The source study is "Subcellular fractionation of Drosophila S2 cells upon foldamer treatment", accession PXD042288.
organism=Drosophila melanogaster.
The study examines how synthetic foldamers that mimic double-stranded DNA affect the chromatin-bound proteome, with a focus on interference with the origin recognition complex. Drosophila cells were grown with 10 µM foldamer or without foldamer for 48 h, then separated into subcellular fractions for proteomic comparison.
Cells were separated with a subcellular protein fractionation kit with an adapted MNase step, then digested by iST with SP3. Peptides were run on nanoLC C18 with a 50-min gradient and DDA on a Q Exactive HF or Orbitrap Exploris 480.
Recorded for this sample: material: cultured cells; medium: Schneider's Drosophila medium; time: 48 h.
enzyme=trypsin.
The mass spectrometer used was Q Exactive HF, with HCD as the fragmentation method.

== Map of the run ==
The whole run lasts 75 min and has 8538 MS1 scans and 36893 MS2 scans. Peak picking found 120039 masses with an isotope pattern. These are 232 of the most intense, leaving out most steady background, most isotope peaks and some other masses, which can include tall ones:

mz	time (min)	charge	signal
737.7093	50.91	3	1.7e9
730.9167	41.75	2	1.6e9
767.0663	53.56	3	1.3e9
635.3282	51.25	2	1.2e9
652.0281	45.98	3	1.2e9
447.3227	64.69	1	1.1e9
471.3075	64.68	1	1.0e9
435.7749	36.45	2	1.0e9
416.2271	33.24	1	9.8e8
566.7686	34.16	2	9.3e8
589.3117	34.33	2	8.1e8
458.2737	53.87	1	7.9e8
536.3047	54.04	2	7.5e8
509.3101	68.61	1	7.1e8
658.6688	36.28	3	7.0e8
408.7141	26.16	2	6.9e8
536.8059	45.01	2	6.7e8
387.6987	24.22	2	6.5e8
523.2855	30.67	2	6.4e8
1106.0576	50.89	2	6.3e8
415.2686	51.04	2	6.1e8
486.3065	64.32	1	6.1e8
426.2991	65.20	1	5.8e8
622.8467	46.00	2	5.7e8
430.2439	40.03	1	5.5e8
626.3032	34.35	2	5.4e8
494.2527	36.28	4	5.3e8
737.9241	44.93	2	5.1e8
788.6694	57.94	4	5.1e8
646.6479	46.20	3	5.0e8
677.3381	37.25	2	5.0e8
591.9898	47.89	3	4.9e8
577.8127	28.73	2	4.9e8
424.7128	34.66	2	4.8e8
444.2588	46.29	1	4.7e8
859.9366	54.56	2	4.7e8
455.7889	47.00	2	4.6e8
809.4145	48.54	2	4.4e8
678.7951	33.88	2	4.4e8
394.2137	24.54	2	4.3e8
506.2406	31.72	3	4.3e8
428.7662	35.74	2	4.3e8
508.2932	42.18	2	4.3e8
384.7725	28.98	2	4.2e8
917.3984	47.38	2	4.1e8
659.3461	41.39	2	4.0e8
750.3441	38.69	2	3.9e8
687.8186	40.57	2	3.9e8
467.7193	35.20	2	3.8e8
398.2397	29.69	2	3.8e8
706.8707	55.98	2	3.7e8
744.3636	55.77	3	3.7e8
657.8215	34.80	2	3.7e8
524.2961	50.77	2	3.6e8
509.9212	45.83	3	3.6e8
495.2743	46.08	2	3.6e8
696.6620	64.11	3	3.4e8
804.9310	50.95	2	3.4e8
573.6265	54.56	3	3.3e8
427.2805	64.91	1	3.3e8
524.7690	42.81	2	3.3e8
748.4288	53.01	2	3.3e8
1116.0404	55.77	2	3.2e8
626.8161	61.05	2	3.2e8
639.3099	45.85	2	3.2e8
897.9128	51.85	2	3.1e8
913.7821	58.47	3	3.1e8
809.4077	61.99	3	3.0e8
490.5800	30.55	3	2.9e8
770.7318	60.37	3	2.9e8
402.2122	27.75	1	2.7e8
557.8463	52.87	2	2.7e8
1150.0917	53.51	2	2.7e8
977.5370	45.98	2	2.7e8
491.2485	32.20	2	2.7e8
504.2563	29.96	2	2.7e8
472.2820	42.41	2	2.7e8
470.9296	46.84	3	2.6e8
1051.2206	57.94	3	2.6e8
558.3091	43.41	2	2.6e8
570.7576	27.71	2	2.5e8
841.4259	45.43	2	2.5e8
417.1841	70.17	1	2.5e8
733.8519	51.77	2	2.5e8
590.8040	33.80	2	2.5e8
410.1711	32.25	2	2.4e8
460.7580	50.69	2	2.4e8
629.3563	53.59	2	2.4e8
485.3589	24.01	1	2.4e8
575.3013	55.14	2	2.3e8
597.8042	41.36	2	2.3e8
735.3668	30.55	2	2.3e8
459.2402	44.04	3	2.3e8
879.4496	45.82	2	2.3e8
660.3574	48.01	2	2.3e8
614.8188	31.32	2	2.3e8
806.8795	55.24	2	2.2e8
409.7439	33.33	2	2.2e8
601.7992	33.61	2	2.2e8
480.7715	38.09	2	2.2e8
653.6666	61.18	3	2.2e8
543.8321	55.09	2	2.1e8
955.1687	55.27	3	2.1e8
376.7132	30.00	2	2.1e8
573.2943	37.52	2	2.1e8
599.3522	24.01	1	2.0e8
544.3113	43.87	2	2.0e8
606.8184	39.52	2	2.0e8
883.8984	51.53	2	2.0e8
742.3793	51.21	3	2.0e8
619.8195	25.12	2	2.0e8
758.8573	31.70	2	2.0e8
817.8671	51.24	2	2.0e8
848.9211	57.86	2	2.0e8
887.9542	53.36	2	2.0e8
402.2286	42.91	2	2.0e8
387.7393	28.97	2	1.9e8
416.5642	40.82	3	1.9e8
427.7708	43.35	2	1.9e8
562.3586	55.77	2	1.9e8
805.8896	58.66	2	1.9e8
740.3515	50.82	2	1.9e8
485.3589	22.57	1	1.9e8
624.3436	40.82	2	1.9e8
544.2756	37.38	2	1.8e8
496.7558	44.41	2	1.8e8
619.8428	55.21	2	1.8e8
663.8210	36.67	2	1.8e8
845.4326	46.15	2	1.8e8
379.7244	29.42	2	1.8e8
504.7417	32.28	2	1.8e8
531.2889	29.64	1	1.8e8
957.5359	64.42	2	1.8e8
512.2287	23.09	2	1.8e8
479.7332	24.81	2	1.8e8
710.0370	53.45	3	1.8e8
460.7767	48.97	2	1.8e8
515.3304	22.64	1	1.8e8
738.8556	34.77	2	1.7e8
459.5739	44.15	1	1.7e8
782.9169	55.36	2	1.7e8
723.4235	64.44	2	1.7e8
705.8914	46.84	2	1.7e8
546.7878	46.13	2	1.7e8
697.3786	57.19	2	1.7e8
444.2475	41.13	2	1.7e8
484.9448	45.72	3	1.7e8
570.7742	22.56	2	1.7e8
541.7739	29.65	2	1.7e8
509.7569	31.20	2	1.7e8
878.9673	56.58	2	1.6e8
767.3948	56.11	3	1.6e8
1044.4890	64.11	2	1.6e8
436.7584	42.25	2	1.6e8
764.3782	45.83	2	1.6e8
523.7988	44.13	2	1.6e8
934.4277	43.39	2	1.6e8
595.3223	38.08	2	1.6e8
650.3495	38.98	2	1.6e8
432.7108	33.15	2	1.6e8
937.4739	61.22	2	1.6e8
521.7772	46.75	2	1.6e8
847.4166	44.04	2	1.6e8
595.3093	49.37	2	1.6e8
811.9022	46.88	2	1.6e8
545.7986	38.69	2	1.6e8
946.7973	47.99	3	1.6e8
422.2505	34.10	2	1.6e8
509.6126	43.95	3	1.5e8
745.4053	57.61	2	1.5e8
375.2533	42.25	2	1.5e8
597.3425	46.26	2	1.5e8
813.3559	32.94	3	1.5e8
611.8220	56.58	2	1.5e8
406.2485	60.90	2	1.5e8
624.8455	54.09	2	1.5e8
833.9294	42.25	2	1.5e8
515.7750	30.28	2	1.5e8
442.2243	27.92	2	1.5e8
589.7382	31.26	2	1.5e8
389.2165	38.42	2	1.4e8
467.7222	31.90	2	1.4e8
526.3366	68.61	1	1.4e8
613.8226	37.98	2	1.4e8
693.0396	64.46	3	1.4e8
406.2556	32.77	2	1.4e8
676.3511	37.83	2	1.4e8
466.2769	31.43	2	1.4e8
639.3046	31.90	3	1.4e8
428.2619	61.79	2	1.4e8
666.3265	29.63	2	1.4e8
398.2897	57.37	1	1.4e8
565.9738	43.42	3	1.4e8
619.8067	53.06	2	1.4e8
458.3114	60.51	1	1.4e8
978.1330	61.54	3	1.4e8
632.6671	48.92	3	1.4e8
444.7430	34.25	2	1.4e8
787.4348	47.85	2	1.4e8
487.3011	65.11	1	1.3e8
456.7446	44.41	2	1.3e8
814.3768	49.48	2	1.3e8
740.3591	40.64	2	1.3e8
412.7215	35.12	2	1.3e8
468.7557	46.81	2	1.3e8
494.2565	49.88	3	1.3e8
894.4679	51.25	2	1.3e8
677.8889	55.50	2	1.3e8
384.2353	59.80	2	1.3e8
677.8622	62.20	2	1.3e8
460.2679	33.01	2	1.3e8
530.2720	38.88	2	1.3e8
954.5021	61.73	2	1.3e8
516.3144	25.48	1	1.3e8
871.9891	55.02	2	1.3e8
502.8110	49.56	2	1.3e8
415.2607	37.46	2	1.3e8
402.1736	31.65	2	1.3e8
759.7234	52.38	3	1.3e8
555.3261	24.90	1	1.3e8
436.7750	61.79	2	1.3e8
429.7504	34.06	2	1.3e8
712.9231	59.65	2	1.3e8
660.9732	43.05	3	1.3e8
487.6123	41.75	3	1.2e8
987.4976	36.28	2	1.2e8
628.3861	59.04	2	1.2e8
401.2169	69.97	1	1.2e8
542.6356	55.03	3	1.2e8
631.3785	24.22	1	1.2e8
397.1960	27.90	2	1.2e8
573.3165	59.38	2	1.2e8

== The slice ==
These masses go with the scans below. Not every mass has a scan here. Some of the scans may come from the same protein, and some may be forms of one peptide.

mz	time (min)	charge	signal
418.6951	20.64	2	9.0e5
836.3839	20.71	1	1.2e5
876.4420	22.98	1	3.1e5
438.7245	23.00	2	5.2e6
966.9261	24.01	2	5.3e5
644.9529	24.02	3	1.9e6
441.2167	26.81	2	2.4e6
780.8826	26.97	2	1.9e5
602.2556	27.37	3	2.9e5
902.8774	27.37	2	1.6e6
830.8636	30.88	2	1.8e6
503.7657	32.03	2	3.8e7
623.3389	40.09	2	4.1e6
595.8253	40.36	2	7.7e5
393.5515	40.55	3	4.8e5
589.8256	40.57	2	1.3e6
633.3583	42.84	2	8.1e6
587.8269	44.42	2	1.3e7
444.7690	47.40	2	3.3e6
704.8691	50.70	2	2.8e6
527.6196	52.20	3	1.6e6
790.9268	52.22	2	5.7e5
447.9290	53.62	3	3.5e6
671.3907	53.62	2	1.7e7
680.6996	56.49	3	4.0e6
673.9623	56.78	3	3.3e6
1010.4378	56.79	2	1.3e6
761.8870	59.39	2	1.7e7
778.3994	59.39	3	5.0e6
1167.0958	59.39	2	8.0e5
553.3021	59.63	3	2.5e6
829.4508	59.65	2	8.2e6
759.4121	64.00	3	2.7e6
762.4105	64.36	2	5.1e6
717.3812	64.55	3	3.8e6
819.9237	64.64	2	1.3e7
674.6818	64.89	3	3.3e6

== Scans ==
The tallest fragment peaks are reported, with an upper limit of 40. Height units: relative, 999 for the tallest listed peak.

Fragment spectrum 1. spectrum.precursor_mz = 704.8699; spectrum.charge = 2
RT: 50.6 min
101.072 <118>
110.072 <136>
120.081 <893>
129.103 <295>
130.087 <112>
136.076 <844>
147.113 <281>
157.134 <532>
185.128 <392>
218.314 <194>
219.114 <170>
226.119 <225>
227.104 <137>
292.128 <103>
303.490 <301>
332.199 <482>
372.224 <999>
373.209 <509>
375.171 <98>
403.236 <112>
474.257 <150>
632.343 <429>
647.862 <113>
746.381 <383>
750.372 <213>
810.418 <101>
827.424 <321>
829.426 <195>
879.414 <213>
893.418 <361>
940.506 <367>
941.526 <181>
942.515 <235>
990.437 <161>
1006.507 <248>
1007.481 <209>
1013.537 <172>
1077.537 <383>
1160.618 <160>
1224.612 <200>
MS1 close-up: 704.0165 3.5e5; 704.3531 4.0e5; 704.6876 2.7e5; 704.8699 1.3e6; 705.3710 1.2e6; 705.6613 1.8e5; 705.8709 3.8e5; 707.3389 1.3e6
Rank 1: ALFALM(+15.99)NPYPQK
How sure: confident, 99%
Runners-up: nothing close
Protein: Hypoxia up-regulated protein 1 (Grp170, O46067)
Peaks accounted for: immonium Q 101.072 | immonium F 120.081 | y1-H2O 129.103 | y1-NH3 130.087 | immonium Y 136.076 | y1 147.113 | a2 157.134 | b2 185.128 | FA internal 219.114 | PQ internal 226.119 | b3 332.199 | y3 372.224 | LM(+15.99)N internal 375.171 | b4 403.236 | y5 632.343 | y6 746.381 | y7-CH4SO 829.426 | y7 893.418 | y8 1006.507 | y9 1077.537 | y10-CH4SO 1160.618 | y10 1224.612

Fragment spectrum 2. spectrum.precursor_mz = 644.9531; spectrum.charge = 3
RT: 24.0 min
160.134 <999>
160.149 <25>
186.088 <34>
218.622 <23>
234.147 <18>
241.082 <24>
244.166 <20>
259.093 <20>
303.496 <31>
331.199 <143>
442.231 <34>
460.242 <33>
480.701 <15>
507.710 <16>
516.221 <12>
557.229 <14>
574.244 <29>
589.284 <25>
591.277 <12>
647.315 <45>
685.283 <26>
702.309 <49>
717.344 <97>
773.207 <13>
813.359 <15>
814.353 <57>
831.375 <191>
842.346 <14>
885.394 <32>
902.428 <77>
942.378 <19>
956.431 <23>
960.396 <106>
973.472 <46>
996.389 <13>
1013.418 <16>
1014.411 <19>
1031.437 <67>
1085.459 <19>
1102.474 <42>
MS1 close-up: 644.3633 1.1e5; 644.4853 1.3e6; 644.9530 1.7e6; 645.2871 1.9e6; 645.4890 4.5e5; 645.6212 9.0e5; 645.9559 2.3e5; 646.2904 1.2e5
Rank 1: KDNSEQEEAANAGEEPSK
How sure: confident, 99%
Runners-up: nothing close
Protein: Hypoxia up-regulated protein 1 (Grp170, O46067)
Peaks accounted for: AN internal 186.088 | y2 234.147 | EE-H2O internal 241.082 | EE internal 259.093 | y3 331.199 | y4-H2O 442.231 | y4 460.242 | b8 2+ 480.701 | b9-NH3 2+ 507.710 | b9 2+ 516.221 | b5-NH3 557.229 | b5 574.244 | y5 589.284 | b6-NH3 685.283 | b6 702.309 | y7 717.344 | y8-NH3 814.353 | y9-NH3 885.394 | y9 902.428 | b8-H2O 942.378 | y10-NH3 956.431 | b8 960.396 | y10 973.472 | b9-H2O 1013.418 | b9-NH3 1014.411 | b9 1031.437 | b10 1102.474

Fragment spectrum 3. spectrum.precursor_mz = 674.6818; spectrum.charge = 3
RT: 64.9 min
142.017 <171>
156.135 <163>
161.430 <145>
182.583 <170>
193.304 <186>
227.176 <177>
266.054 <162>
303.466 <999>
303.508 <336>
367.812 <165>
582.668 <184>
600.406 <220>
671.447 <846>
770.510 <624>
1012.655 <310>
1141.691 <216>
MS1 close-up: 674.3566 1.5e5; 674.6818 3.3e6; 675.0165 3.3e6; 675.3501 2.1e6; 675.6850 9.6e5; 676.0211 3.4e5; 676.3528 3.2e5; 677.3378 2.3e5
Rank 1: SDTDEFSVEELVAQLLVK
How sure: fairly confident, 90%
Runners-up: nothing close
Protein: Hypoxia up-regulated protein 1 (Grp170, O46067)
Peaks accounted for: LL internal 227.176 | y5 600.406 | y6 671.447 | y7 770.510 | y9 1012.655 | y10 1141.691

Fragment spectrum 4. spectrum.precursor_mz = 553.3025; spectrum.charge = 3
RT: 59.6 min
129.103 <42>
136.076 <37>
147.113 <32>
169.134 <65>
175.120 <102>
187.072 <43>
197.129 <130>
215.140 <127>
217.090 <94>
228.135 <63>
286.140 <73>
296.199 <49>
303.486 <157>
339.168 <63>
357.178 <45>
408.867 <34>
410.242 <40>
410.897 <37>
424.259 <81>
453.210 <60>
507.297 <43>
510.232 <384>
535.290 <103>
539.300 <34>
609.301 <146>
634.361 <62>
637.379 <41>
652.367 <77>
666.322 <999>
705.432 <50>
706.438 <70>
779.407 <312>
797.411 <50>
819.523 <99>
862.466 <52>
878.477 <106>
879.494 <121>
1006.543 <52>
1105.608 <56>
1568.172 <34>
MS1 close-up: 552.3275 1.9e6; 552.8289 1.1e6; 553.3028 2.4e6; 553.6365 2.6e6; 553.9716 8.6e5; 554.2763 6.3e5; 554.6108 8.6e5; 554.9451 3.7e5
Rank 1: EINPVVQVLGVGYDR
How sure: confident, 99%
Runners-up: nothing close
Protein: Hypoxia up-regulated protein 1 (Grp170, O46067)
Peaks accounted for: immonium Y 136.076 | PV-CO internal 169.134 | y1 175.120 | PV internal 197.129 | a2 215.140 | IN internal 228.135 | PVV internal 296.199 | b3-H2O 339.168 | b3 357.178 | NPVV internal 410.242 | INPV internal 424.259 | y3 453.210 | y4 510.232 | b5-H2O 535.290 | y5 609.301 | b6-H2O 634.361 | b6 652.367 | y6 666.322 | y7 779.407 | b8-NH3 862.466 | y8 878.477 | b8 879.494 | y9 1006.543 | y10 1105.608

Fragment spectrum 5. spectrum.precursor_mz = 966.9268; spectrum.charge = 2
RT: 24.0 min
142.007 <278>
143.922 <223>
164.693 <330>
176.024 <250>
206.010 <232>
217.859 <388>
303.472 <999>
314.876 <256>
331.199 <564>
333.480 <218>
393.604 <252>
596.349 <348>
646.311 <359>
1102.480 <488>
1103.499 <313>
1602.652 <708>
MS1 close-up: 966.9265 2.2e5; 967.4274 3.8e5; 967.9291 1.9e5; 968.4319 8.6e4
Rank 1: KDNSEQEEAANAGEEPSK
How sure: tentative, 60%
Runners-up: none of these, tentative, 40%
Protein: Hypoxia up-regulated protein 1 (Grp170, O46067), if the peptide is right
Peaks accounted for: y3 331.199 | y6 646.311 | b10 1102.480 | b15 1602.652

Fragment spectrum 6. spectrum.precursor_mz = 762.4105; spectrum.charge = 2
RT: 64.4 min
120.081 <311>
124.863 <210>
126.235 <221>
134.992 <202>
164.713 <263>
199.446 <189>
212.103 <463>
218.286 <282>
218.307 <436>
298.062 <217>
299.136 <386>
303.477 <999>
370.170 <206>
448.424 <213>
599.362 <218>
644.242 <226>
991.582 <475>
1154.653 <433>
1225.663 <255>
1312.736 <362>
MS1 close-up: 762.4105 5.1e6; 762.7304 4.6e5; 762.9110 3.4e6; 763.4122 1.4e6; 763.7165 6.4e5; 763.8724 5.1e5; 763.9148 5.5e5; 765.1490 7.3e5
Rank 1: PNSAYGYLLDLLGK
How sure: fairly confident, 90%
Runners-up: nothing close
Protein: Hypoxia up-regulated protein 1 (Grp170, O46067)
Peaks accounted for: b2 212.103 | b3 299.136 | b4 370.170 | y9 991.582 | y10 1154.653 | y11 1225.663 | y12 1312.736

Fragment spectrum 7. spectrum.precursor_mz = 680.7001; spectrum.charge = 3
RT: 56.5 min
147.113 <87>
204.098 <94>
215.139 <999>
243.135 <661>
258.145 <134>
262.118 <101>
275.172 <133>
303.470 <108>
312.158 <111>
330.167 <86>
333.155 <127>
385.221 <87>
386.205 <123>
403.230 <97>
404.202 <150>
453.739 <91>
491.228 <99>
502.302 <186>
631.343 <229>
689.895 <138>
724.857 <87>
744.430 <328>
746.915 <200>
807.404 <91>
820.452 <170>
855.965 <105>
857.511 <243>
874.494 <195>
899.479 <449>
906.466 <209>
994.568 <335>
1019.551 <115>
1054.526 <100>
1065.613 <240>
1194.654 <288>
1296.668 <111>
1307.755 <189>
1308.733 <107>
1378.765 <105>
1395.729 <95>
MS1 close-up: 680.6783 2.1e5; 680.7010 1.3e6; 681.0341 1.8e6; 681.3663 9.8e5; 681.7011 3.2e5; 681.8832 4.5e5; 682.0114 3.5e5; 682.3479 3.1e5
Rank 1: LESAFNALEAHIIEVQQK
How sure: confident, 99%
Runners-up: nothing close
Protein: Hypoxia up-regulated protein 1 (Grp170, O46067)
Peaks accounted for: y1 147.113 | a2 215.139 | b2 243.135 | y2-NH3 258.145 | FN internal 262.118 | y2 275.172 | b3-H2O 312.158 | b3 330.167 | AFN internal 333.155 | y3-H2O 385.221 | y3-NH3 386.205 | y3 403.230 | y4 502.302 | y5 631.343 | y12 2+ 689.895 | y6 744.430 | y13 2+ 746.915 | y14 2+ 820.452 | y15 2+ 855.965 | y7 857.511 | y16 2+ 899.479 | y8 994.568 | y9 1065.613 | y10 1194.654 | b12 1296.668 | y11 1307.755 | y12 1378.765

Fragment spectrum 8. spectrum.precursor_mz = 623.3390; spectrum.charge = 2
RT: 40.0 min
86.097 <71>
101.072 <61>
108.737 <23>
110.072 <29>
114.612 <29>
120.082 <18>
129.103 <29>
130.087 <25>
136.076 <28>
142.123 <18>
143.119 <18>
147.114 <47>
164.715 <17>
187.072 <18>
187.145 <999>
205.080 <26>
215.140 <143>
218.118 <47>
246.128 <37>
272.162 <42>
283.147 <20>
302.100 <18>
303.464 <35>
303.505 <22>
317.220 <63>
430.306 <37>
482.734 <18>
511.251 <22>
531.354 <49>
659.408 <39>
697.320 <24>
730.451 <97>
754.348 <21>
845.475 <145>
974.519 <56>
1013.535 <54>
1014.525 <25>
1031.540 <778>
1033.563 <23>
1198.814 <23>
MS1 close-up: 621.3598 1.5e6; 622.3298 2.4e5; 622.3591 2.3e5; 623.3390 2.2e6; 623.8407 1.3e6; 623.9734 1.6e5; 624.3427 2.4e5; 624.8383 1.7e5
Rank 1: TIGEDAQTIGIK
How sure: confident, 99%
Runners-up: nothing close
Protein: Hypoxia up-regulated protein 1 (Grp170, O46067)
Peaks accounted for: immonium L/I 86.097 | immonium Q 101.072 | y1-H2O 129.103 | y1-NH3 130.087 | y1 147.114 | GE internal 187.072 | a2 187.145 | b2 215.140 | b3 272.162 | GED internal 302.100 | y3 317.220 | y4 430.306 | y5 531.354 | y6 659.408 | b7-H2O 697.320 | y7 730.451 | y8 845.475 | y9 974.519 | y10-H2O 1013.535 | y10-NH3 1014.525 | y10 1031.540

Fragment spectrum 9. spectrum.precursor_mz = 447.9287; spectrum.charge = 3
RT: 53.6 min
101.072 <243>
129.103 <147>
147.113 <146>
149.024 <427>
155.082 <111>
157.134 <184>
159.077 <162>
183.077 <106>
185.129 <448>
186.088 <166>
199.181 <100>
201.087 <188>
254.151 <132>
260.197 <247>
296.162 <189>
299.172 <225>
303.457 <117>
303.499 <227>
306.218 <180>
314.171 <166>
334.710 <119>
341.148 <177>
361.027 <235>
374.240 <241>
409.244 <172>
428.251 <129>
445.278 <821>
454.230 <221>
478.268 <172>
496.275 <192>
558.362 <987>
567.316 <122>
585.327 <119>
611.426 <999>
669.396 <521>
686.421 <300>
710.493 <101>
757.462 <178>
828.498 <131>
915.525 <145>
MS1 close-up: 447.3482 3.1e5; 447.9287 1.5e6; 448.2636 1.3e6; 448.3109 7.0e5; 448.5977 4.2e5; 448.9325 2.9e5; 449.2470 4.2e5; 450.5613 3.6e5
Rank 1: EALLSAAQLANLK
How sure: confident, 99%
Runners-up: nothing close
Protein: Hypoxia up-regulated protein 1 (Grp170, O46067)
Peaks accounted for: immonium Q 101.072 | y1-H2O 129.103 | y1 147.113 | AL-CO internal 157.134 | SA internal 159.077 | b2-H2O 183.077 | AL internal 185.129 | AN internal 186.088 | b2 201.087 | y2 260.197 | b3-H2O 296.162 | LAN internal 299.172 | b3 314.171 | y3 374.240 | b4-H2O 409.244 | y4-NH3 428.251 | y4 445.278 | b5-H2O 496.275 | y5 558.362 | b6-H2O 567.316 | b6 585.327 | y6-NH3 669.396 | y6 686.421 | y7 757.462 | y8 828.498 | y9 915.525

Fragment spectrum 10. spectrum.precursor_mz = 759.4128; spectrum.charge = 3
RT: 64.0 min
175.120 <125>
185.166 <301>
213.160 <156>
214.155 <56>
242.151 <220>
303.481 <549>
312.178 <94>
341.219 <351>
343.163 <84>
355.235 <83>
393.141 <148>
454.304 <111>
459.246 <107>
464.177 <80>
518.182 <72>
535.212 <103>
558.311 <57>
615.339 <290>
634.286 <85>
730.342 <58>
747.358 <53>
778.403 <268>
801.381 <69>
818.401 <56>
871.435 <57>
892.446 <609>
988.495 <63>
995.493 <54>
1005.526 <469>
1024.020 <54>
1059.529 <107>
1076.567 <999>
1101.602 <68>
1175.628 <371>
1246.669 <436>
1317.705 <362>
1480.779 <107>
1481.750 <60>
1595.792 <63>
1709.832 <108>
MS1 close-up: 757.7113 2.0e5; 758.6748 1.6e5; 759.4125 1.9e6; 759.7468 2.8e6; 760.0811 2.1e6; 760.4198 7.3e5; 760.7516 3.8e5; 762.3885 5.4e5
Rank 1: VLQLINDYAAVALNYGVFHR
How sure: confident, 99%
Runners-up: nothing close
Protein: Hypoxia up-regulated protein 1 (Grp170, O46067)
Peaks accounted for: y1 175.120 | a2 185.166 | b2 213.160 | LQ-CO internal 214.155 | LQ internal 242.151 | y2 312.178 | b3 341.219 | IND internal 343.163 | LQL internal 355.235 | NDY internal 393.141 | b4 454.304 | y3 459.246 | NDYA internal 464.177 | y4 558.311 | y5 615.339 | y6 778.403 | y7 892.446 | y8-NH3 988.495 | y8 1005.526 | y18-NH3 2+ 1024.020 | y9-NH3 1059.529 | y9 1076.567 | b10 1101.602 | y10 1175.628 | y11 1246.669 | y12 1317.705 | y13 1480.779 | y14 1595.792 | y15 1709.832

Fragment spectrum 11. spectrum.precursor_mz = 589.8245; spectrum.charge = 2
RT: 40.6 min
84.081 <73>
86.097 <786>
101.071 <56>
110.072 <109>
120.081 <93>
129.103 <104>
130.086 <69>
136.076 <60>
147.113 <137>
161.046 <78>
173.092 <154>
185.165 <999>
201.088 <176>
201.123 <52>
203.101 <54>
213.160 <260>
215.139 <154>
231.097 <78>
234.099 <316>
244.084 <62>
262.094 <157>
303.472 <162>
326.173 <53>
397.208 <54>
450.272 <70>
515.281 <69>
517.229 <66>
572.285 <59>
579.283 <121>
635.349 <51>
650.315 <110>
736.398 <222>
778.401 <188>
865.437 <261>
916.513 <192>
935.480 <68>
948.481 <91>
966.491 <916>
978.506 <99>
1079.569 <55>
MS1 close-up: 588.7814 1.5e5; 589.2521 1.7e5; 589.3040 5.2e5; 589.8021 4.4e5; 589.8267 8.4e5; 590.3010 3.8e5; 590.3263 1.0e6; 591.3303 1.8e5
Rank 1: VITETNAW(+3.99)LK
How sure: fairly confident, 85%
Runners-up: none of these, doubtful, 15%
Protein: Hypoxia up-regulated protein 1 (Grp170, O46067)
Peaks accounted for: immonium K-NH3 84.081 | immonium L/I 86.097 | y1-H2O 129.103 | y1-NH3 130.086 | y1 147.113 | a2 185.165 | TE-CO internal 203.101 | b2 213.160 | IT internal 215.139 | TE internal 231.097 | y3 450.272 | y5 635.349 | y6 736.398 | y7 865.437 | y8-H2O 948.481 | y8 966.491 | y9 1079.569

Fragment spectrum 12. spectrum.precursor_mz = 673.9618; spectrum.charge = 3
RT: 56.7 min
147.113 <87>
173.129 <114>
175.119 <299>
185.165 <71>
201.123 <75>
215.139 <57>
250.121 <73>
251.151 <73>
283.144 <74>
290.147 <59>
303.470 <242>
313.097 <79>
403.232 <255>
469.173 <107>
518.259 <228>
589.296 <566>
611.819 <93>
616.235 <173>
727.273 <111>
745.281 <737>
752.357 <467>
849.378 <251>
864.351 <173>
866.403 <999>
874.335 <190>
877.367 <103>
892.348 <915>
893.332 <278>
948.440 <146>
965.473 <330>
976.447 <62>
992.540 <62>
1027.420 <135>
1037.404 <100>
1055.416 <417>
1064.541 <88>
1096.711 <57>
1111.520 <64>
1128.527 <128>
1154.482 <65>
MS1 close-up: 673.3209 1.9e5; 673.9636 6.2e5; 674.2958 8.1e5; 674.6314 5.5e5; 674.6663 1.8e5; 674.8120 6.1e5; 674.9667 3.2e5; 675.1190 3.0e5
Rank 1: HTDDFEFYVNYADLDR
How sure: confident, 99%
Runners-up: nothing close
Protein: Hypoxia up-regulated protein 1 (Grp170, O46067)
Peaks accounted for: y1 175.119 | y2 290.147 | y3 403.232 | b4 469.173 | y4 518.259 | y5 589.296 | b5 616.235 | b6-H2O 727.273 | b6 745.281 | y6 752.357 | y7-NH3 849.378 | a7 864.351 | y7 866.403 | b7-H2O 874.335 | b7 892.348 | y8-NH3 948.440 | y8 965.473 | a8 1027.420 | b8-H2O 1037.404 | b8 1055.416 | y9-NH3 1111.520 | y9 1128.527 | b9 1154.482

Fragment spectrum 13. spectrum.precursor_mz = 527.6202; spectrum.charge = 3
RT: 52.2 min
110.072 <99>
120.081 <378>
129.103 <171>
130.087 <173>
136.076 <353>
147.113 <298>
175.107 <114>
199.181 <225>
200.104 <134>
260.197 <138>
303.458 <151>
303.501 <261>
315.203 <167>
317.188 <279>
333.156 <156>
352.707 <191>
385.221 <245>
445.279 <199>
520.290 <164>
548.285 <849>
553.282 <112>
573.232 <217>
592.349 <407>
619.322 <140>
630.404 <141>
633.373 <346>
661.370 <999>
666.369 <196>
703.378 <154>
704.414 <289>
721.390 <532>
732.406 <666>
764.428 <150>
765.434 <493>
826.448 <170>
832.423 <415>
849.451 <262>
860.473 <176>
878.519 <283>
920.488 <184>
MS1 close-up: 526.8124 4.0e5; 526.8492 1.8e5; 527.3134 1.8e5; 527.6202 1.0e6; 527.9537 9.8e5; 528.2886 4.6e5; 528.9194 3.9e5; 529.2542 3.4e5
Rank 1: LRDYLAQEFNALK
How sure: confident, 99%
Runners-up: nothing close
Protein: Hypoxia up-regulated protein 1 (Grp170, O46067)
Peaks accounted for: immonium F 120.081 | y1-H2O 129.103 | y1-NH3 130.087 | immonium Y 136.076 | y1 147.113 | AQ internal 200.104 | y2 260.197 | FNA internal 333.156 | b3 385.221 | y4 445.279 | a4 520.290 | b4 548.285 | y5 592.349 | a5 633.373 | b5 661.370 | y6-H2O 703.378 | a6 704.414 | y6 721.390 | b6 732.406 | y7-NH3 832.423 | y7 849.451 | b7 860.473 | y8 920.488

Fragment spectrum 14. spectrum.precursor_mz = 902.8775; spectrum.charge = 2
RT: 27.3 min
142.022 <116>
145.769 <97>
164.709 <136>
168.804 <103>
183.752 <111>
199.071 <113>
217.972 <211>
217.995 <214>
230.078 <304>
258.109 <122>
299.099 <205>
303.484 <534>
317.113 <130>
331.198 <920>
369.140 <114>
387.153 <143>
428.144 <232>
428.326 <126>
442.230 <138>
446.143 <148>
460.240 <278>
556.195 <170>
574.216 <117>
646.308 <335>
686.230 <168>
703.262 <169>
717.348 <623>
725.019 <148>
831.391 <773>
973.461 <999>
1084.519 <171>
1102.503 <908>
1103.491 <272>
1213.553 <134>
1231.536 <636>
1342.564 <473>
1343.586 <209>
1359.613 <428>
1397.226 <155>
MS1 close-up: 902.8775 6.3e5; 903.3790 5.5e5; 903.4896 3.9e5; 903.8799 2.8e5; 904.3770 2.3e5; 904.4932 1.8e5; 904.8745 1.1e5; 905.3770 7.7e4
Relative to scan 2, this peptide measures about 128.10 Da lighter. The peaks in common include that scan's y3, y4, y7 and y10. Moved by the same mass: that scan's b5 to 446.143 (b4 here), b6 to 574.216 (b5 here).
Rank 1: DNSEQEEAANAGEEPSK
How sure: confident, 99%
Runners-up: nothing close
Protein: Hypoxia up-regulated protein 1 (Grp170, O46067)
Peaks accounted for: b2 230.078 | EQ internal 258.109 | b3-H2O 299.099 | b3 317.113 | y3 331.198 | EQE-H2O internal 369.140 | EQE internal 387.153 | b4-H2O 428.144 | y4-H2O 442.230 | b4 446.143 | y4 460.240 | b5-H2O 556.195 | b5 574.216 | y6 646.308 | b6-NH3 686.230 | b6 703.262 | y7 717.348 | y8 831.391 | y10 973.461 | y11 1102.503 | y12-H2O 1213.553 | y12 1231.536 | y13-NH3 1342.564 | y13 1359.613

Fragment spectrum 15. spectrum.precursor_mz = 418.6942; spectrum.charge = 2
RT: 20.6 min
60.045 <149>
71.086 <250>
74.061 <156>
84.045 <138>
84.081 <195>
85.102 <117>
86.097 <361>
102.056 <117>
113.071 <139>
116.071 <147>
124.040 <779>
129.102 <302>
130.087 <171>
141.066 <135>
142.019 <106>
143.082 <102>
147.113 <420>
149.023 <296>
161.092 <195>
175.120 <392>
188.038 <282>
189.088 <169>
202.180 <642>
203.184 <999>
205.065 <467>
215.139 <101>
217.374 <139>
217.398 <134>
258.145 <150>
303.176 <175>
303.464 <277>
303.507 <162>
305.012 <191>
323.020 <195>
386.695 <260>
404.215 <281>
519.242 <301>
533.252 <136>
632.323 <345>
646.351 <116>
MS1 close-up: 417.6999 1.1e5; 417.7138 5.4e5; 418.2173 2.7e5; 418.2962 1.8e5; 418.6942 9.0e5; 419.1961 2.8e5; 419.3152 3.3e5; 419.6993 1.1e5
Rank 1: GM(+15.99)IDGAEK
How sure: confident, 99%
Runners-up: nothing close
Protein: Hypoxia up-regulated protein 1 (Grp170, O46067)
Peaks accounted for: immonium E-H2O 84.045 | immonium K-NH3 84.081 | immonium L/I 86.097 | immonium E 102.056 | y1-H2O 129.102 | y1-NH3 130.087 | b2-CH4SO 141.066 | y1 147.113 | b2 205.065 | y2-H2O 258.145 | precursor-CH4SO 2+ 386.695 | y4 404.215 | y5 519.242 | y6 632.323

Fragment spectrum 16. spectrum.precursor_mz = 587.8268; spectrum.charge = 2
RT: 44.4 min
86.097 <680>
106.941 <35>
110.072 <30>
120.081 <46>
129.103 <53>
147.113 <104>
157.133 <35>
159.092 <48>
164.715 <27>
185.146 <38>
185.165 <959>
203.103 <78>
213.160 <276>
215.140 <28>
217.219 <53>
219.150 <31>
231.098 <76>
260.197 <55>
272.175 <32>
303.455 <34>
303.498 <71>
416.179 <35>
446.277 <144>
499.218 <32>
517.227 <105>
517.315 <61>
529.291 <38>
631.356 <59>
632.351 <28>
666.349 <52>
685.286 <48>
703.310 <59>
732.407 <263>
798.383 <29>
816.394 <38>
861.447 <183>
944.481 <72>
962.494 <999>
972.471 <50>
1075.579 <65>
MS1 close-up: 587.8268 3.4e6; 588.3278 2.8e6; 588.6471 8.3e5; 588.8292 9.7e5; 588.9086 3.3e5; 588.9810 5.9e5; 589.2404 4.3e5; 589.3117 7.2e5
Relative to scan 11, this peptide measures about 4.00 Da lighter. The peaks in common include scan 11's b2 and y1. Moved by the same mass: that scan's y3 to 446.277, y5 to 631.356, y6 to 732.407, y7 to 861.447, y8 to 962.494.
Rank 1: VITETNAWLK
How sure: confident, 99%
Runners-up: nothing close
Protein: Hypoxia up-regulated protein 1 (Grp170, O46067)
Peaks accounted for: immonium L/I 86.097 | y1-H2O 129.103 | y1 147.113 | immonium W 159.092 | a2 185.165 | TE-CO internal 203.103 | b2 213.160 | IT internal 215.140 | TE internal 231.098 | y2 260.197 | ETNA internal 416.179 | y3 446.277 | y4 517.315 | y9-H2O 2+ 529.291 | y5 631.356 | y6 732.407 | y7 861.447 | y8-H2O 944.481 | y8 962.494 | y9 1075.579

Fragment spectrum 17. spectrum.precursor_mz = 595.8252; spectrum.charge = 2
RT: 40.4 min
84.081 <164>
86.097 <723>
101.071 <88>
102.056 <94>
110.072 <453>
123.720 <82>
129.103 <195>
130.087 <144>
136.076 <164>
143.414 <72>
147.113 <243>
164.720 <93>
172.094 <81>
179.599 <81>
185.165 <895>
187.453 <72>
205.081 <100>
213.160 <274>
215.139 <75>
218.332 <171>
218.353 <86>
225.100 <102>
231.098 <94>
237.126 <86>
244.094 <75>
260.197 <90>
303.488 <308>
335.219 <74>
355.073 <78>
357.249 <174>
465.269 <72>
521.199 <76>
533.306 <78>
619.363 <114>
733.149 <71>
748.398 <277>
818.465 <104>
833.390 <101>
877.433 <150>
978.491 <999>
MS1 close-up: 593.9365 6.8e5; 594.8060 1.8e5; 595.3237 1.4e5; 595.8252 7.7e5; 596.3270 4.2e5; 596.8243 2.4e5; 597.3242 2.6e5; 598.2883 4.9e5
Relative to scan 16, this peptide measures about 16.00 Da heavier. Shared peaks include scan 16's b2, y1 and y2. Shifted by that mass: that scan's y4 to 533.306, y6 to 748.398, y7 to 877.433, y8 to 978.491.
Rank 1: VITETNAW(+15.99)LK
How sure: leaning, 75%
Runners-up: none of these, doubtful, 25%
Protein: Hypoxia up-regulated protein 1 (Grp170, O46067), if the peptide is right
Peaks accounted for: immonium K-NH3 84.081 | immonium L/I 86.097 | immonium E 102.056 | y1-H2O 129.103 | y1-NH3 130.087 | y1 147.113 | a2 185.165 | b2 213.160 | IT internal 215.139 | TE internal 231.098 | y2 260.197 | y4 533.306 | y6 748.398 | y7 877.433 | y8 978.491

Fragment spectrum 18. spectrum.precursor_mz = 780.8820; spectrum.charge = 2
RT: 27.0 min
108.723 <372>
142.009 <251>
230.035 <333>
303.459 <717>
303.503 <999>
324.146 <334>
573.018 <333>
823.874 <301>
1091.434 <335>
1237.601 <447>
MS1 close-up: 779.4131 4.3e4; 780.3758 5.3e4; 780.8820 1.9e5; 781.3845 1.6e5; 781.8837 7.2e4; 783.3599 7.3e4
Rank 1: HWEHEERPEAIK
How sure: tentative, 60%
Runners-up: none of these, tentative, 40%
Protein: Hypoxia up-regulated protein 1 (Grp170, O46067), if the peptide is right
Peaks accounted for: b2 324.146 | y10 1237.601

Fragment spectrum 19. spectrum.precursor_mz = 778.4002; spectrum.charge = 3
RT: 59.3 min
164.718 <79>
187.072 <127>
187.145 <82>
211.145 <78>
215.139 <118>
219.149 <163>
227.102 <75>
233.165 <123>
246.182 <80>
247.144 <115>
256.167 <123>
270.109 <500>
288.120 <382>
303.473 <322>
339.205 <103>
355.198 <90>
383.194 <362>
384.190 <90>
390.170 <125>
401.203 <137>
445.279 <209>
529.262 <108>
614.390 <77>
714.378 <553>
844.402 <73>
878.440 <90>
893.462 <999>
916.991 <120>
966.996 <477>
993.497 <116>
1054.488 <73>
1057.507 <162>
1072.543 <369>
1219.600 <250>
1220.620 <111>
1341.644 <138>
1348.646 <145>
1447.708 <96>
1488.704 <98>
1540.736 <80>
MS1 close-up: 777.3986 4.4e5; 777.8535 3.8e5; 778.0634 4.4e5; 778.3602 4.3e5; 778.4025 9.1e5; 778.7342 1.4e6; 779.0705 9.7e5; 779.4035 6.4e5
Rank 1: DATLFPLQVSFERDPGDGAAVK
How sure: fairly confident, 90%
Runners-up: nothing close
Protein: Hypoxia up-regulated protein 1 (Grp170, O46067)
Peaks accounted for: b2 187.072 | TL-CO internal 187.145 | PL internal 211.145 | TL internal 215.139 | y2 246.182 | b3-H2O 270.109 | b3 288.120 | PLQ internal 339.205 | b4-H2O 383.194 | b4 401.203 | y5 445.279 | y8 714.378 | b16-H2O 2+ 878.440 | y17 2+ 893.462 | y18 2+ 966.996 | y13 1348.646 | y14 1447.708

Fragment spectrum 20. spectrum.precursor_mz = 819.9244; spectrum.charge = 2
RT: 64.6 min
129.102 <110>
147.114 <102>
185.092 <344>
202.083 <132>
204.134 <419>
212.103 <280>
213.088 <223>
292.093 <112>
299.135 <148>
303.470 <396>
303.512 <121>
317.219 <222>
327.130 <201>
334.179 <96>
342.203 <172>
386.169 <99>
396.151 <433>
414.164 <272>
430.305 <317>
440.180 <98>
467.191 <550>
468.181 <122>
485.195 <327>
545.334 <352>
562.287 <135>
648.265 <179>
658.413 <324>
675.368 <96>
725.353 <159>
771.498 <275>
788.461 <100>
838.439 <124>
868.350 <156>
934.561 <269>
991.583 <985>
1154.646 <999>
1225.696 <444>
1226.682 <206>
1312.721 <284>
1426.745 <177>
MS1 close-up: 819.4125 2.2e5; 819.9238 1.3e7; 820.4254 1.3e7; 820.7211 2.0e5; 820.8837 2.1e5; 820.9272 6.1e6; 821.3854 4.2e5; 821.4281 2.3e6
Compared with scan 6, the neutral mass is about 115.03 Da heavier. The peaks in common include that scan's y9, y10 and y12. Shifted by that mass: scan 6's b2 to 327.130 (b3 here), b3 to 414.164 (b4 here), b4 to 485.195 (b5 here).
Rank 1: DPNSAYGYLLDLLGK
How sure: confident, 99%
Runners-up: nothing close
Protein: Hypoxia up-regulated protein 1 (Grp170, O46067)
Peaks accounted for: y1-H2O 129.102 | y1 147.114 | a2 185.092 | NS internal 202.083 | y2 204.134 | PN internal 212.103 | b2 213.088 | a3 299.135 | y3 317.219 | b3 327.130 | GYL internal 334.179 | LLD internal 342.203 | a4 386.169 | b4-H2O 396.151 | b4 414.164 | y4 430.305 | b5-H2O 467.191 | b5-NH3 468.181 | b5 485.195 | y5 545.334 | b6 648.265 | y6 658.413 | y7 771.498 | b8 868.350 | y8 934.561 | y9 991.583 | y10 1154.646 | y11 1225.696 | y12 1312.721 | y13 1426.745

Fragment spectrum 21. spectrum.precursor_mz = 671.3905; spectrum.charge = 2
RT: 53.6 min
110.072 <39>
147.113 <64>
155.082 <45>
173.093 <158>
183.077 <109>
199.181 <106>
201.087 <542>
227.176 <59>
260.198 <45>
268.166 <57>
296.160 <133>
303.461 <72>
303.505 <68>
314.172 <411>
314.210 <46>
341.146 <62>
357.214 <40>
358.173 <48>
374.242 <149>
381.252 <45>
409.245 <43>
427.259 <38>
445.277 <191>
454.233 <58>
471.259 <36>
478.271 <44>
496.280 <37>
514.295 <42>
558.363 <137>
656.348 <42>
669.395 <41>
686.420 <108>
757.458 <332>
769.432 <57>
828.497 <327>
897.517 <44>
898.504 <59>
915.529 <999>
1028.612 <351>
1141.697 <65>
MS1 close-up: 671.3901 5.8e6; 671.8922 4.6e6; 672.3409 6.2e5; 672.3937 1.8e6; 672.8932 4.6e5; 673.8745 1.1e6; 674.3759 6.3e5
The same neutral mass as scan 9, at another charge and at about the same time. The peaks in common include that scan's y2, y3, y4, y5, y6, y7, y8 and y9.
Rank 1: EALLSAAQLANLK
How sure: confident, 99%
Runners-up: nothing close
Protein: Hypoxia up-regulated protein 1 (Grp170, O46067)
Peaks accounted for: y1 147.113 | a2 173.093 | b2-H2O 183.077 | LL-CO internal 199.181 | b2 201.087 | LL internal 227.176 | y2 260.198 | b3-H2O 296.160 | b3 314.172 | LLS internal 314.210 | y3-NH3 357.214 | SAAQ internal 358.173 | y3 374.242 | b4-H2O 409.245 | b4 427.259 | y4 445.277 | b5-H2O 496.280 | y5 558.363 | y6-NH3 669.395 | y6 686.420 | y7 757.458 | y8 828.497 | y9-NH3 898.504 | y9 915.529 | y10 1028.612 | y11 1141.697

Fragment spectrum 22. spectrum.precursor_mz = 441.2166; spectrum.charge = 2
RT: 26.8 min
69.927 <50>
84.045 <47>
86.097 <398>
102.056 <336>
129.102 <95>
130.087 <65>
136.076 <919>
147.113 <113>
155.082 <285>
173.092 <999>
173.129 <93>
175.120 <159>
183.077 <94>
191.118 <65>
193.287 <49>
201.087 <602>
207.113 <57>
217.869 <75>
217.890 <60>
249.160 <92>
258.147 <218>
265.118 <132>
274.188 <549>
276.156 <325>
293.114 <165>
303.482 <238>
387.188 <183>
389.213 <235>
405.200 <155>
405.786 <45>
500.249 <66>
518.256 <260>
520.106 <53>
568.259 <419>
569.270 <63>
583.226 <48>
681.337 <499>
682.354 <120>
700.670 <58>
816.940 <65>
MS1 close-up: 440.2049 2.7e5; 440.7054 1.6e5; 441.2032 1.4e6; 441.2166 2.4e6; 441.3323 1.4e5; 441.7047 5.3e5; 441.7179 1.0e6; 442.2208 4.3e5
Rank 1: AEIYEEK
How sure: confident, 99%
Runners-up: nothing close
Protein: Hypoxia up-regulated protein 1 (Grp170, O46067)
Peaks accounted for: immonium E-H2O 84.045 | immonium L/I 86.097 | immonium E 102.056 | y1-H2O 129.102 | y1-NH3 130.087 | immonium Y 136.076 | y1 147.113 | a2 173.092 | b2-H2O 183.077 | b2 201.087 | y2-H2O 258.147 | YE-CO internal 265.118 | y2 276.156 | YE internal 293.114 | y3-H2O 387.188 | y3 405.200 | y4 568.259

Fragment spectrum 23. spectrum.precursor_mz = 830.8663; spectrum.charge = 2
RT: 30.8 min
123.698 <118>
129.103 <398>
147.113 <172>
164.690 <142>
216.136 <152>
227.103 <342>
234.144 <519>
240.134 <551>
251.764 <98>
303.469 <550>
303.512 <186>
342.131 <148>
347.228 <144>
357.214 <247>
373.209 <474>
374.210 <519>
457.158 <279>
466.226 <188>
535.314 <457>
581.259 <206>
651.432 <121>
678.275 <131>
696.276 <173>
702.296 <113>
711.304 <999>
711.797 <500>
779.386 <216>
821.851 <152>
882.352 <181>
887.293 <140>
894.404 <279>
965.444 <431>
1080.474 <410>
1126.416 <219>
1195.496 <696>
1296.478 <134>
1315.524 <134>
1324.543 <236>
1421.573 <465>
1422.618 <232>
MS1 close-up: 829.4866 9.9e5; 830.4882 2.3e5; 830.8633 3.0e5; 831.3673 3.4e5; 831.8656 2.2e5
Rank 1: (-17.03)-QKPEDDADEDSTLSK
How sure: confident, 99%
Runners-up: nothing close
Protein: Hypoxia up-regulated protein 1 (Grp170, O46067)
Peaks accounted for: y1-H2O 129.103 | y1 147.113 | y2-H2O 216.136 | PE internal 227.103 | y2 234.144 | b2 240.134 | PED internal 342.131 | y3 347.228 | PEDD internal 457.158 | b4 466.226 | y5 535.314 | b5 581.259 | b6-H2O 678.275 | b6 696.276 | y13-H2O 2+ 702.296 | y13 2+ 711.304 | y7 779.386 | precursor-H2O 2+ 821.851 | b8 882.352 | y8 894.404 | y9 965.444 | y10 1080.474 | b10 1126.416 | y11 1195.496 | b12-H2O 1296.478 | y12 1324.543 | y13 1421.573

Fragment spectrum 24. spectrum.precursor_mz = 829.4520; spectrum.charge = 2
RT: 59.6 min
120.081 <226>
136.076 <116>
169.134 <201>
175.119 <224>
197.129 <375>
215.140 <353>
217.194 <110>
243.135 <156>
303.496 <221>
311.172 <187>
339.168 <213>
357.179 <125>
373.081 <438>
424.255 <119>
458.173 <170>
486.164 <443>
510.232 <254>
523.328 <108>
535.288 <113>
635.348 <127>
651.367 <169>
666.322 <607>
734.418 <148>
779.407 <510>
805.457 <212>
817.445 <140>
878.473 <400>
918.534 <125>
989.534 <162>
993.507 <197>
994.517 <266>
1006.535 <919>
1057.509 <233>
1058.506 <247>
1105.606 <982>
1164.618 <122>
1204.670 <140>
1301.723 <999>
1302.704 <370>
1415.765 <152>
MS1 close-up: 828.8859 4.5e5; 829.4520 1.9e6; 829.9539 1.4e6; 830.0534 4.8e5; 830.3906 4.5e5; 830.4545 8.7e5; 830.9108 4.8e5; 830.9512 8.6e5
The same neutral mass as scan 4, in a different charge state and at about the same time. Shared peaks include scan 4's b3, y1, y4, y6, y7, y8, y9 and y10.
Rank 1: EINPVVQVLGVGYDR
How sure: confident, 99%
Runners-up: nothing close
Protein: Hypoxia up-regulated protein 1 (Grp170, O46067)
Peaks accounted for: immonium Y 136.076 | PV-CO internal 169.134 | y1 175.119 | PV internal 197.129 | a2 215.140 | b2 243.135 | NPV internal 311.172 | b3-H2O 339.168 | b3 357.179 | INPV internal 424.255 | y4 510.232 | PVVQV internal 523.328 | b5-H2O 535.288 | y12 2+ 651.367 | y6 666.322 | y7 779.407 | y8 878.473 | y9 1006.535 | y10 1105.606 | y11 1204.670 | y12 1301.723 | y13 1415.765

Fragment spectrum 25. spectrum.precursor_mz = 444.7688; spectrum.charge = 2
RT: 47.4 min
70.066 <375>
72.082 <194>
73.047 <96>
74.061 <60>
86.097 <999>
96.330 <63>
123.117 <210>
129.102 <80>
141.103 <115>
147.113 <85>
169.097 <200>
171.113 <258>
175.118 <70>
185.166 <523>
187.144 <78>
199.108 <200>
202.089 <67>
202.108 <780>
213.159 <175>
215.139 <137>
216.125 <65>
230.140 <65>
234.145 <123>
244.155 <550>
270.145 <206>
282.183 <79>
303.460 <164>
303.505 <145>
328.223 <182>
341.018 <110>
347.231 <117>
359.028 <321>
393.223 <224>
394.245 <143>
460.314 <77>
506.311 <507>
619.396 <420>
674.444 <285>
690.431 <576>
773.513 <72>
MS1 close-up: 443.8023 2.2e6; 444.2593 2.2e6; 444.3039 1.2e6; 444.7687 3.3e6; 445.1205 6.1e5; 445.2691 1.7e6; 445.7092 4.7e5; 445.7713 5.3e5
Rank 1: TPAILAFR
How sure: confident, 99%
Runners-up: nothing close
Protein: Hypoxia up-regulated protein 1 (Grp170, O46067)
Peaks accounted for: immonium P 70.066 | a1 74.061 | immonium L/I 86.097 | PA-CO internal 141.103 | PA internal 169.097 | a2 171.113 | y1 175.118 | b2 199.108 | b3 270.145 | PAI internal 282.183 | y3 393.223 | y7 2+ 394.245 | y4 506.311 | y5 619.396 | y6 690.431

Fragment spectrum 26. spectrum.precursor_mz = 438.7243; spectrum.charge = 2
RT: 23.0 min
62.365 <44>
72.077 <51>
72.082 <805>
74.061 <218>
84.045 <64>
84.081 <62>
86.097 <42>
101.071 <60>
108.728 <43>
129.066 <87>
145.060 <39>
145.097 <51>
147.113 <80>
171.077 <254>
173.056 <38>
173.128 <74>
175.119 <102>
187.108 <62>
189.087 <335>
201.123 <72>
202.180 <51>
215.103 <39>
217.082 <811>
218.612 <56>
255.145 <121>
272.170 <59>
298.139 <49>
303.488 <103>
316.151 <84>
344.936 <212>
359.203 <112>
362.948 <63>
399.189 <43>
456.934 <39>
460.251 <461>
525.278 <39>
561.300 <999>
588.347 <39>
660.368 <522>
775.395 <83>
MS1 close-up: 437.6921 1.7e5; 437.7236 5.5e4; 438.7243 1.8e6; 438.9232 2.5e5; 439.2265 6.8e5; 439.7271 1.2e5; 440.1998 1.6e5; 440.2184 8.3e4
Rank 1: TDVTTSPR
How sure: confident, 99%
Runners-up: nothing close
Protein: Hypoxia up-regulated protein 1 (Grp170, O46067)
Peaks accounted for: immonium V 72.082 | a1 74.061 | VT-CO internal 173.128 | y1 175.119 | DV-CO internal 187.108 | a2 189.087 | VT internal 201.123 | DV internal 215.103 | b2 217.082 | y2-NH3 255.145 | y2 272.170 | b3-H2O 298.139 | b3 316.151 | y3 359.203 | b4-H2O 399.189 | y4 460.251 | y5 561.300 | y6 660.368 | y7 775.395

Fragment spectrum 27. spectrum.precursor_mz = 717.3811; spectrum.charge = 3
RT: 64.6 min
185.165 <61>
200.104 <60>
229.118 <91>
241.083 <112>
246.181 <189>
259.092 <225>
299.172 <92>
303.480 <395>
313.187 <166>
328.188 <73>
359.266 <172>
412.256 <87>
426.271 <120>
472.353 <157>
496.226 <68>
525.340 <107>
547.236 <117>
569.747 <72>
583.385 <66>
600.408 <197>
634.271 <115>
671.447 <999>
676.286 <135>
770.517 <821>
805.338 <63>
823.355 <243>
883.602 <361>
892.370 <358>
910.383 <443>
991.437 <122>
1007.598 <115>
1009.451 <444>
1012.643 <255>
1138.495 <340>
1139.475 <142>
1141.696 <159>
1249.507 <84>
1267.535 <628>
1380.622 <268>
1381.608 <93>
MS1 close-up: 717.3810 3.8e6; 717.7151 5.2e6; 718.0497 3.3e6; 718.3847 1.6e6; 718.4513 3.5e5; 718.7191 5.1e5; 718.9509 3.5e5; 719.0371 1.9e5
Against scan 3, this peptide measures about 128.10 Da heavier. The peaks in common include that scan's y5, y6, y7, y9 and y10.
Rank 1: KSDTDEFSVEELVAQLLVK
How sure: confident, 99%
Runners-up: nothing close
Protein: Hypoxia up-regulated protein 1 (Grp170, O46067)
Peaks accounted for: AQ internal 200.104 | VE internal 229.118 | EE-H2O internal 241.083 | y2 246.181 | EE internal 259.092 | VAQ internal 299.172 | AQL internal 313.187 | y3 359.266 | LVAQ internal 412.256 | AQLL internal 426.271 | y4 472.353 | b9-H2O 2+ 496.226 | b5 547.236 | b10 2+ 569.747 | y5-NH3 583.385 | y5 600.408 | b11 2+ 634.271 | y6 671.447 | b6 676.286 | y7 770.517 | b7-H2O 805.338 | b7 823.355 | y8 883.602 | b8-H2O 892.370 | b8 910.383 | b9-H2O 991.437 | b9 1009.451 | y9 1012.643 | b10 1138.495 | y10 1141.696 | b11 1267.535 | b12 1380.622

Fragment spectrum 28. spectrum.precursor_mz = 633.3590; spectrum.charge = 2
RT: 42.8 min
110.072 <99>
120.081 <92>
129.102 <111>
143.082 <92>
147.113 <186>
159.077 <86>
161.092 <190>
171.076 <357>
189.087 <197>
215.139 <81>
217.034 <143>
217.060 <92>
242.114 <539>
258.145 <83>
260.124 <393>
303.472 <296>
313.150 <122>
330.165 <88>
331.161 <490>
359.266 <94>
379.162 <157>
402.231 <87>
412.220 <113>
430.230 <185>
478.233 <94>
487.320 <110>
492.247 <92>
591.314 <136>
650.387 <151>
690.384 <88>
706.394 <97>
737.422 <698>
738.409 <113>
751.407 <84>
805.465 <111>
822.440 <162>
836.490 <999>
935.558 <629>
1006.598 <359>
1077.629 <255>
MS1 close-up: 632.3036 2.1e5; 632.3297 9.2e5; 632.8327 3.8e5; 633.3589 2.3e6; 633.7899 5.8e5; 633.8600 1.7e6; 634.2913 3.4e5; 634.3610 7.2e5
Rank 1: TSAAVVSYQLVK
How sure: confident, 99%
Runners-up: nothing close
Protein: Hypoxia up-regulated protein 1 (Grp170, O46067)
Peaks accounted for: y1-H2O 129.102 | AA internal 143.082 | y1 147.113 | SA internal 159.077 | a2 161.092 | b2-H2O 171.076 | b2 189.087 | b3-H2O 242.114 | b3 260.124 | b4-H2O 313.150 | b4 331.161 | y3 359.266 | SYQ internal 379.162 | b5-H2O 412.220 | b5 430.230 | VSYQ internal 478.233 | y4 487.320 | SYQL internal 492.247 | y5 650.387 | y6 737.422 | y7 836.490 | y8 935.558 | y9 1006.598 | y10 1077.629

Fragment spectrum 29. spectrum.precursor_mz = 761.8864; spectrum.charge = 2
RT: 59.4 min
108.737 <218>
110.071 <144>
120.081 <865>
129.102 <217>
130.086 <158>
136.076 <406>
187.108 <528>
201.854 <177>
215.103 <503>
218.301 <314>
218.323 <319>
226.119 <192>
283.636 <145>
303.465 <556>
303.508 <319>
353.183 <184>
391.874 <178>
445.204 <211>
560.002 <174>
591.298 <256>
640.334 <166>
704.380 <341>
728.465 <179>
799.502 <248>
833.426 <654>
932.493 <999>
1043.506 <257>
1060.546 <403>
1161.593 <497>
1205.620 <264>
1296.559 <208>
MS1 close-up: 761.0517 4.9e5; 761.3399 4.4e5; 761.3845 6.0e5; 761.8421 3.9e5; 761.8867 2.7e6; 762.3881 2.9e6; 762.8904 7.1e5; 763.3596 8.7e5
Rank 1: DVFTQVEIDTLDK
How sure: confident, 99%
Runners-up: nothing close
Protein: Hypoxia up-regulated protein 1 (Grp170, O46067)
Peaks accounted for: immonium F 120.081 | y1-H2O 129.102 | y1-NH3 130.086 | a2 187.108 | b2 215.103 | b4-H2O 445.204 | y5 591.298 | y6 704.380 | y7 833.426 | y8 932.493 | y9 1060.546 | y10 1161.593

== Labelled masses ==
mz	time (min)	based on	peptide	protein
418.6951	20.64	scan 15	GM(+15.99)IDGAEK	Grp170
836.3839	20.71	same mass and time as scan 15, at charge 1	GM(+15.99)IDGAEK	Grp170
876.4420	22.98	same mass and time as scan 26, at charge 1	TDVTTSPR	Grp170
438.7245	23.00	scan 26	TDVTTSPR	Grp170
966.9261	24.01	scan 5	KDNSEQEEAANAGEEPSK (uncertain)	Grp170, if the peptide is right
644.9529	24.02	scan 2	KDNSEQEEAANAGEEPSK	Grp170
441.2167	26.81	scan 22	AEIYEEK	Grp170
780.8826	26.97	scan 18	HWEHEERPEAIK (uncertain)	Grp170, if the peptide is right
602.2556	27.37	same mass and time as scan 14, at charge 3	DNSEQEEAANAGEEPSK	Grp170
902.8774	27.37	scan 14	DNSEQEEAANAGEEPSK	Grp170
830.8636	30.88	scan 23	(-17.03)-QKPEDDADEDSTLSK	Grp170
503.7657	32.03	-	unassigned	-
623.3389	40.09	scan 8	TIGEDAQTIGIK	Grp170
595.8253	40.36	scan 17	VITETNAW(+15.99)LK (uncertain)	Grp170, if the peptide is right
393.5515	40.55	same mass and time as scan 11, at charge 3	VITETNAW(+3.99)LK	Grp170
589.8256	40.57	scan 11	VITETNAW(+3.99)LK	Grp170
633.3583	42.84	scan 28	TSAAVVSYQLVK	Grp170
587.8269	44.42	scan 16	VITETNAWLK	Grp170
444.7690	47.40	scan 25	TPAILAFR	Grp170
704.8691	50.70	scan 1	ALFALM(+15.99)NPYPQK	Grp170
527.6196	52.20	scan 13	LRDYLAQEFNALK	Grp170
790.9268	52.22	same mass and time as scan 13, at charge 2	LRDYLAQEFNALK	Grp170
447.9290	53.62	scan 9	EALLSAAQLANLK	Grp170
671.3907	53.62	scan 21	EALLSAAQLANLK	Grp170
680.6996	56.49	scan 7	LESAFNALEAHIIEVQQK	Grp170
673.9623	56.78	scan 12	HTDDFEFYVNYADLDR	Grp170
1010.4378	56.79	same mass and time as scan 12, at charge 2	HTDDFEFYVNYADLDR	Grp170
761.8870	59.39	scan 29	DVFTQVEIDTLDK	Grp170
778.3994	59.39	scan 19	DATLFPLQVSFERDPGDGAAVK	Grp170
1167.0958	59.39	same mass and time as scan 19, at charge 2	DATLFPLQVSFERDPGDGAAVK	Grp170
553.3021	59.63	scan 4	EINPVVQVLGVGYDR	Grp170
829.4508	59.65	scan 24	EINPVVQVLGVGYDR	Grp170
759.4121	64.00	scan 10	VLQLINDYAAVALNYGVFHR	Grp170
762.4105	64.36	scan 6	PNSAYGYLLDLLGK	Grp170
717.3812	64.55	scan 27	KSDTDEFSVEELVAQLLVK	Grp170
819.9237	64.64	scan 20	DPNSAYGYLLDLLGK	Grp170
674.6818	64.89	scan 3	SDTDEFSVEELVAQLLVK	Grp170

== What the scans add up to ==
- Scans 1, 2, 3, 4, 6, 7, 8, 9, 10, 11, 12, 13, 14, 15, 16, 19, 20, 21, 22, 23, 24, 25, 26, 27, 28 and 29: 23 peptides of Hypoxia up-regulated protein 1 (Grp170, O46067). These scans cover residues 55-62, 67-93, 125-143, 173-205, 225-236, 242-256, 267-279, 283-290, 424-445, 450-461, 469-484, 547-561, 578-595, 674-691, 729-735, 765-772 and 789-811 of its 923 residues. Scans 5, 17 and 18 may belong here too.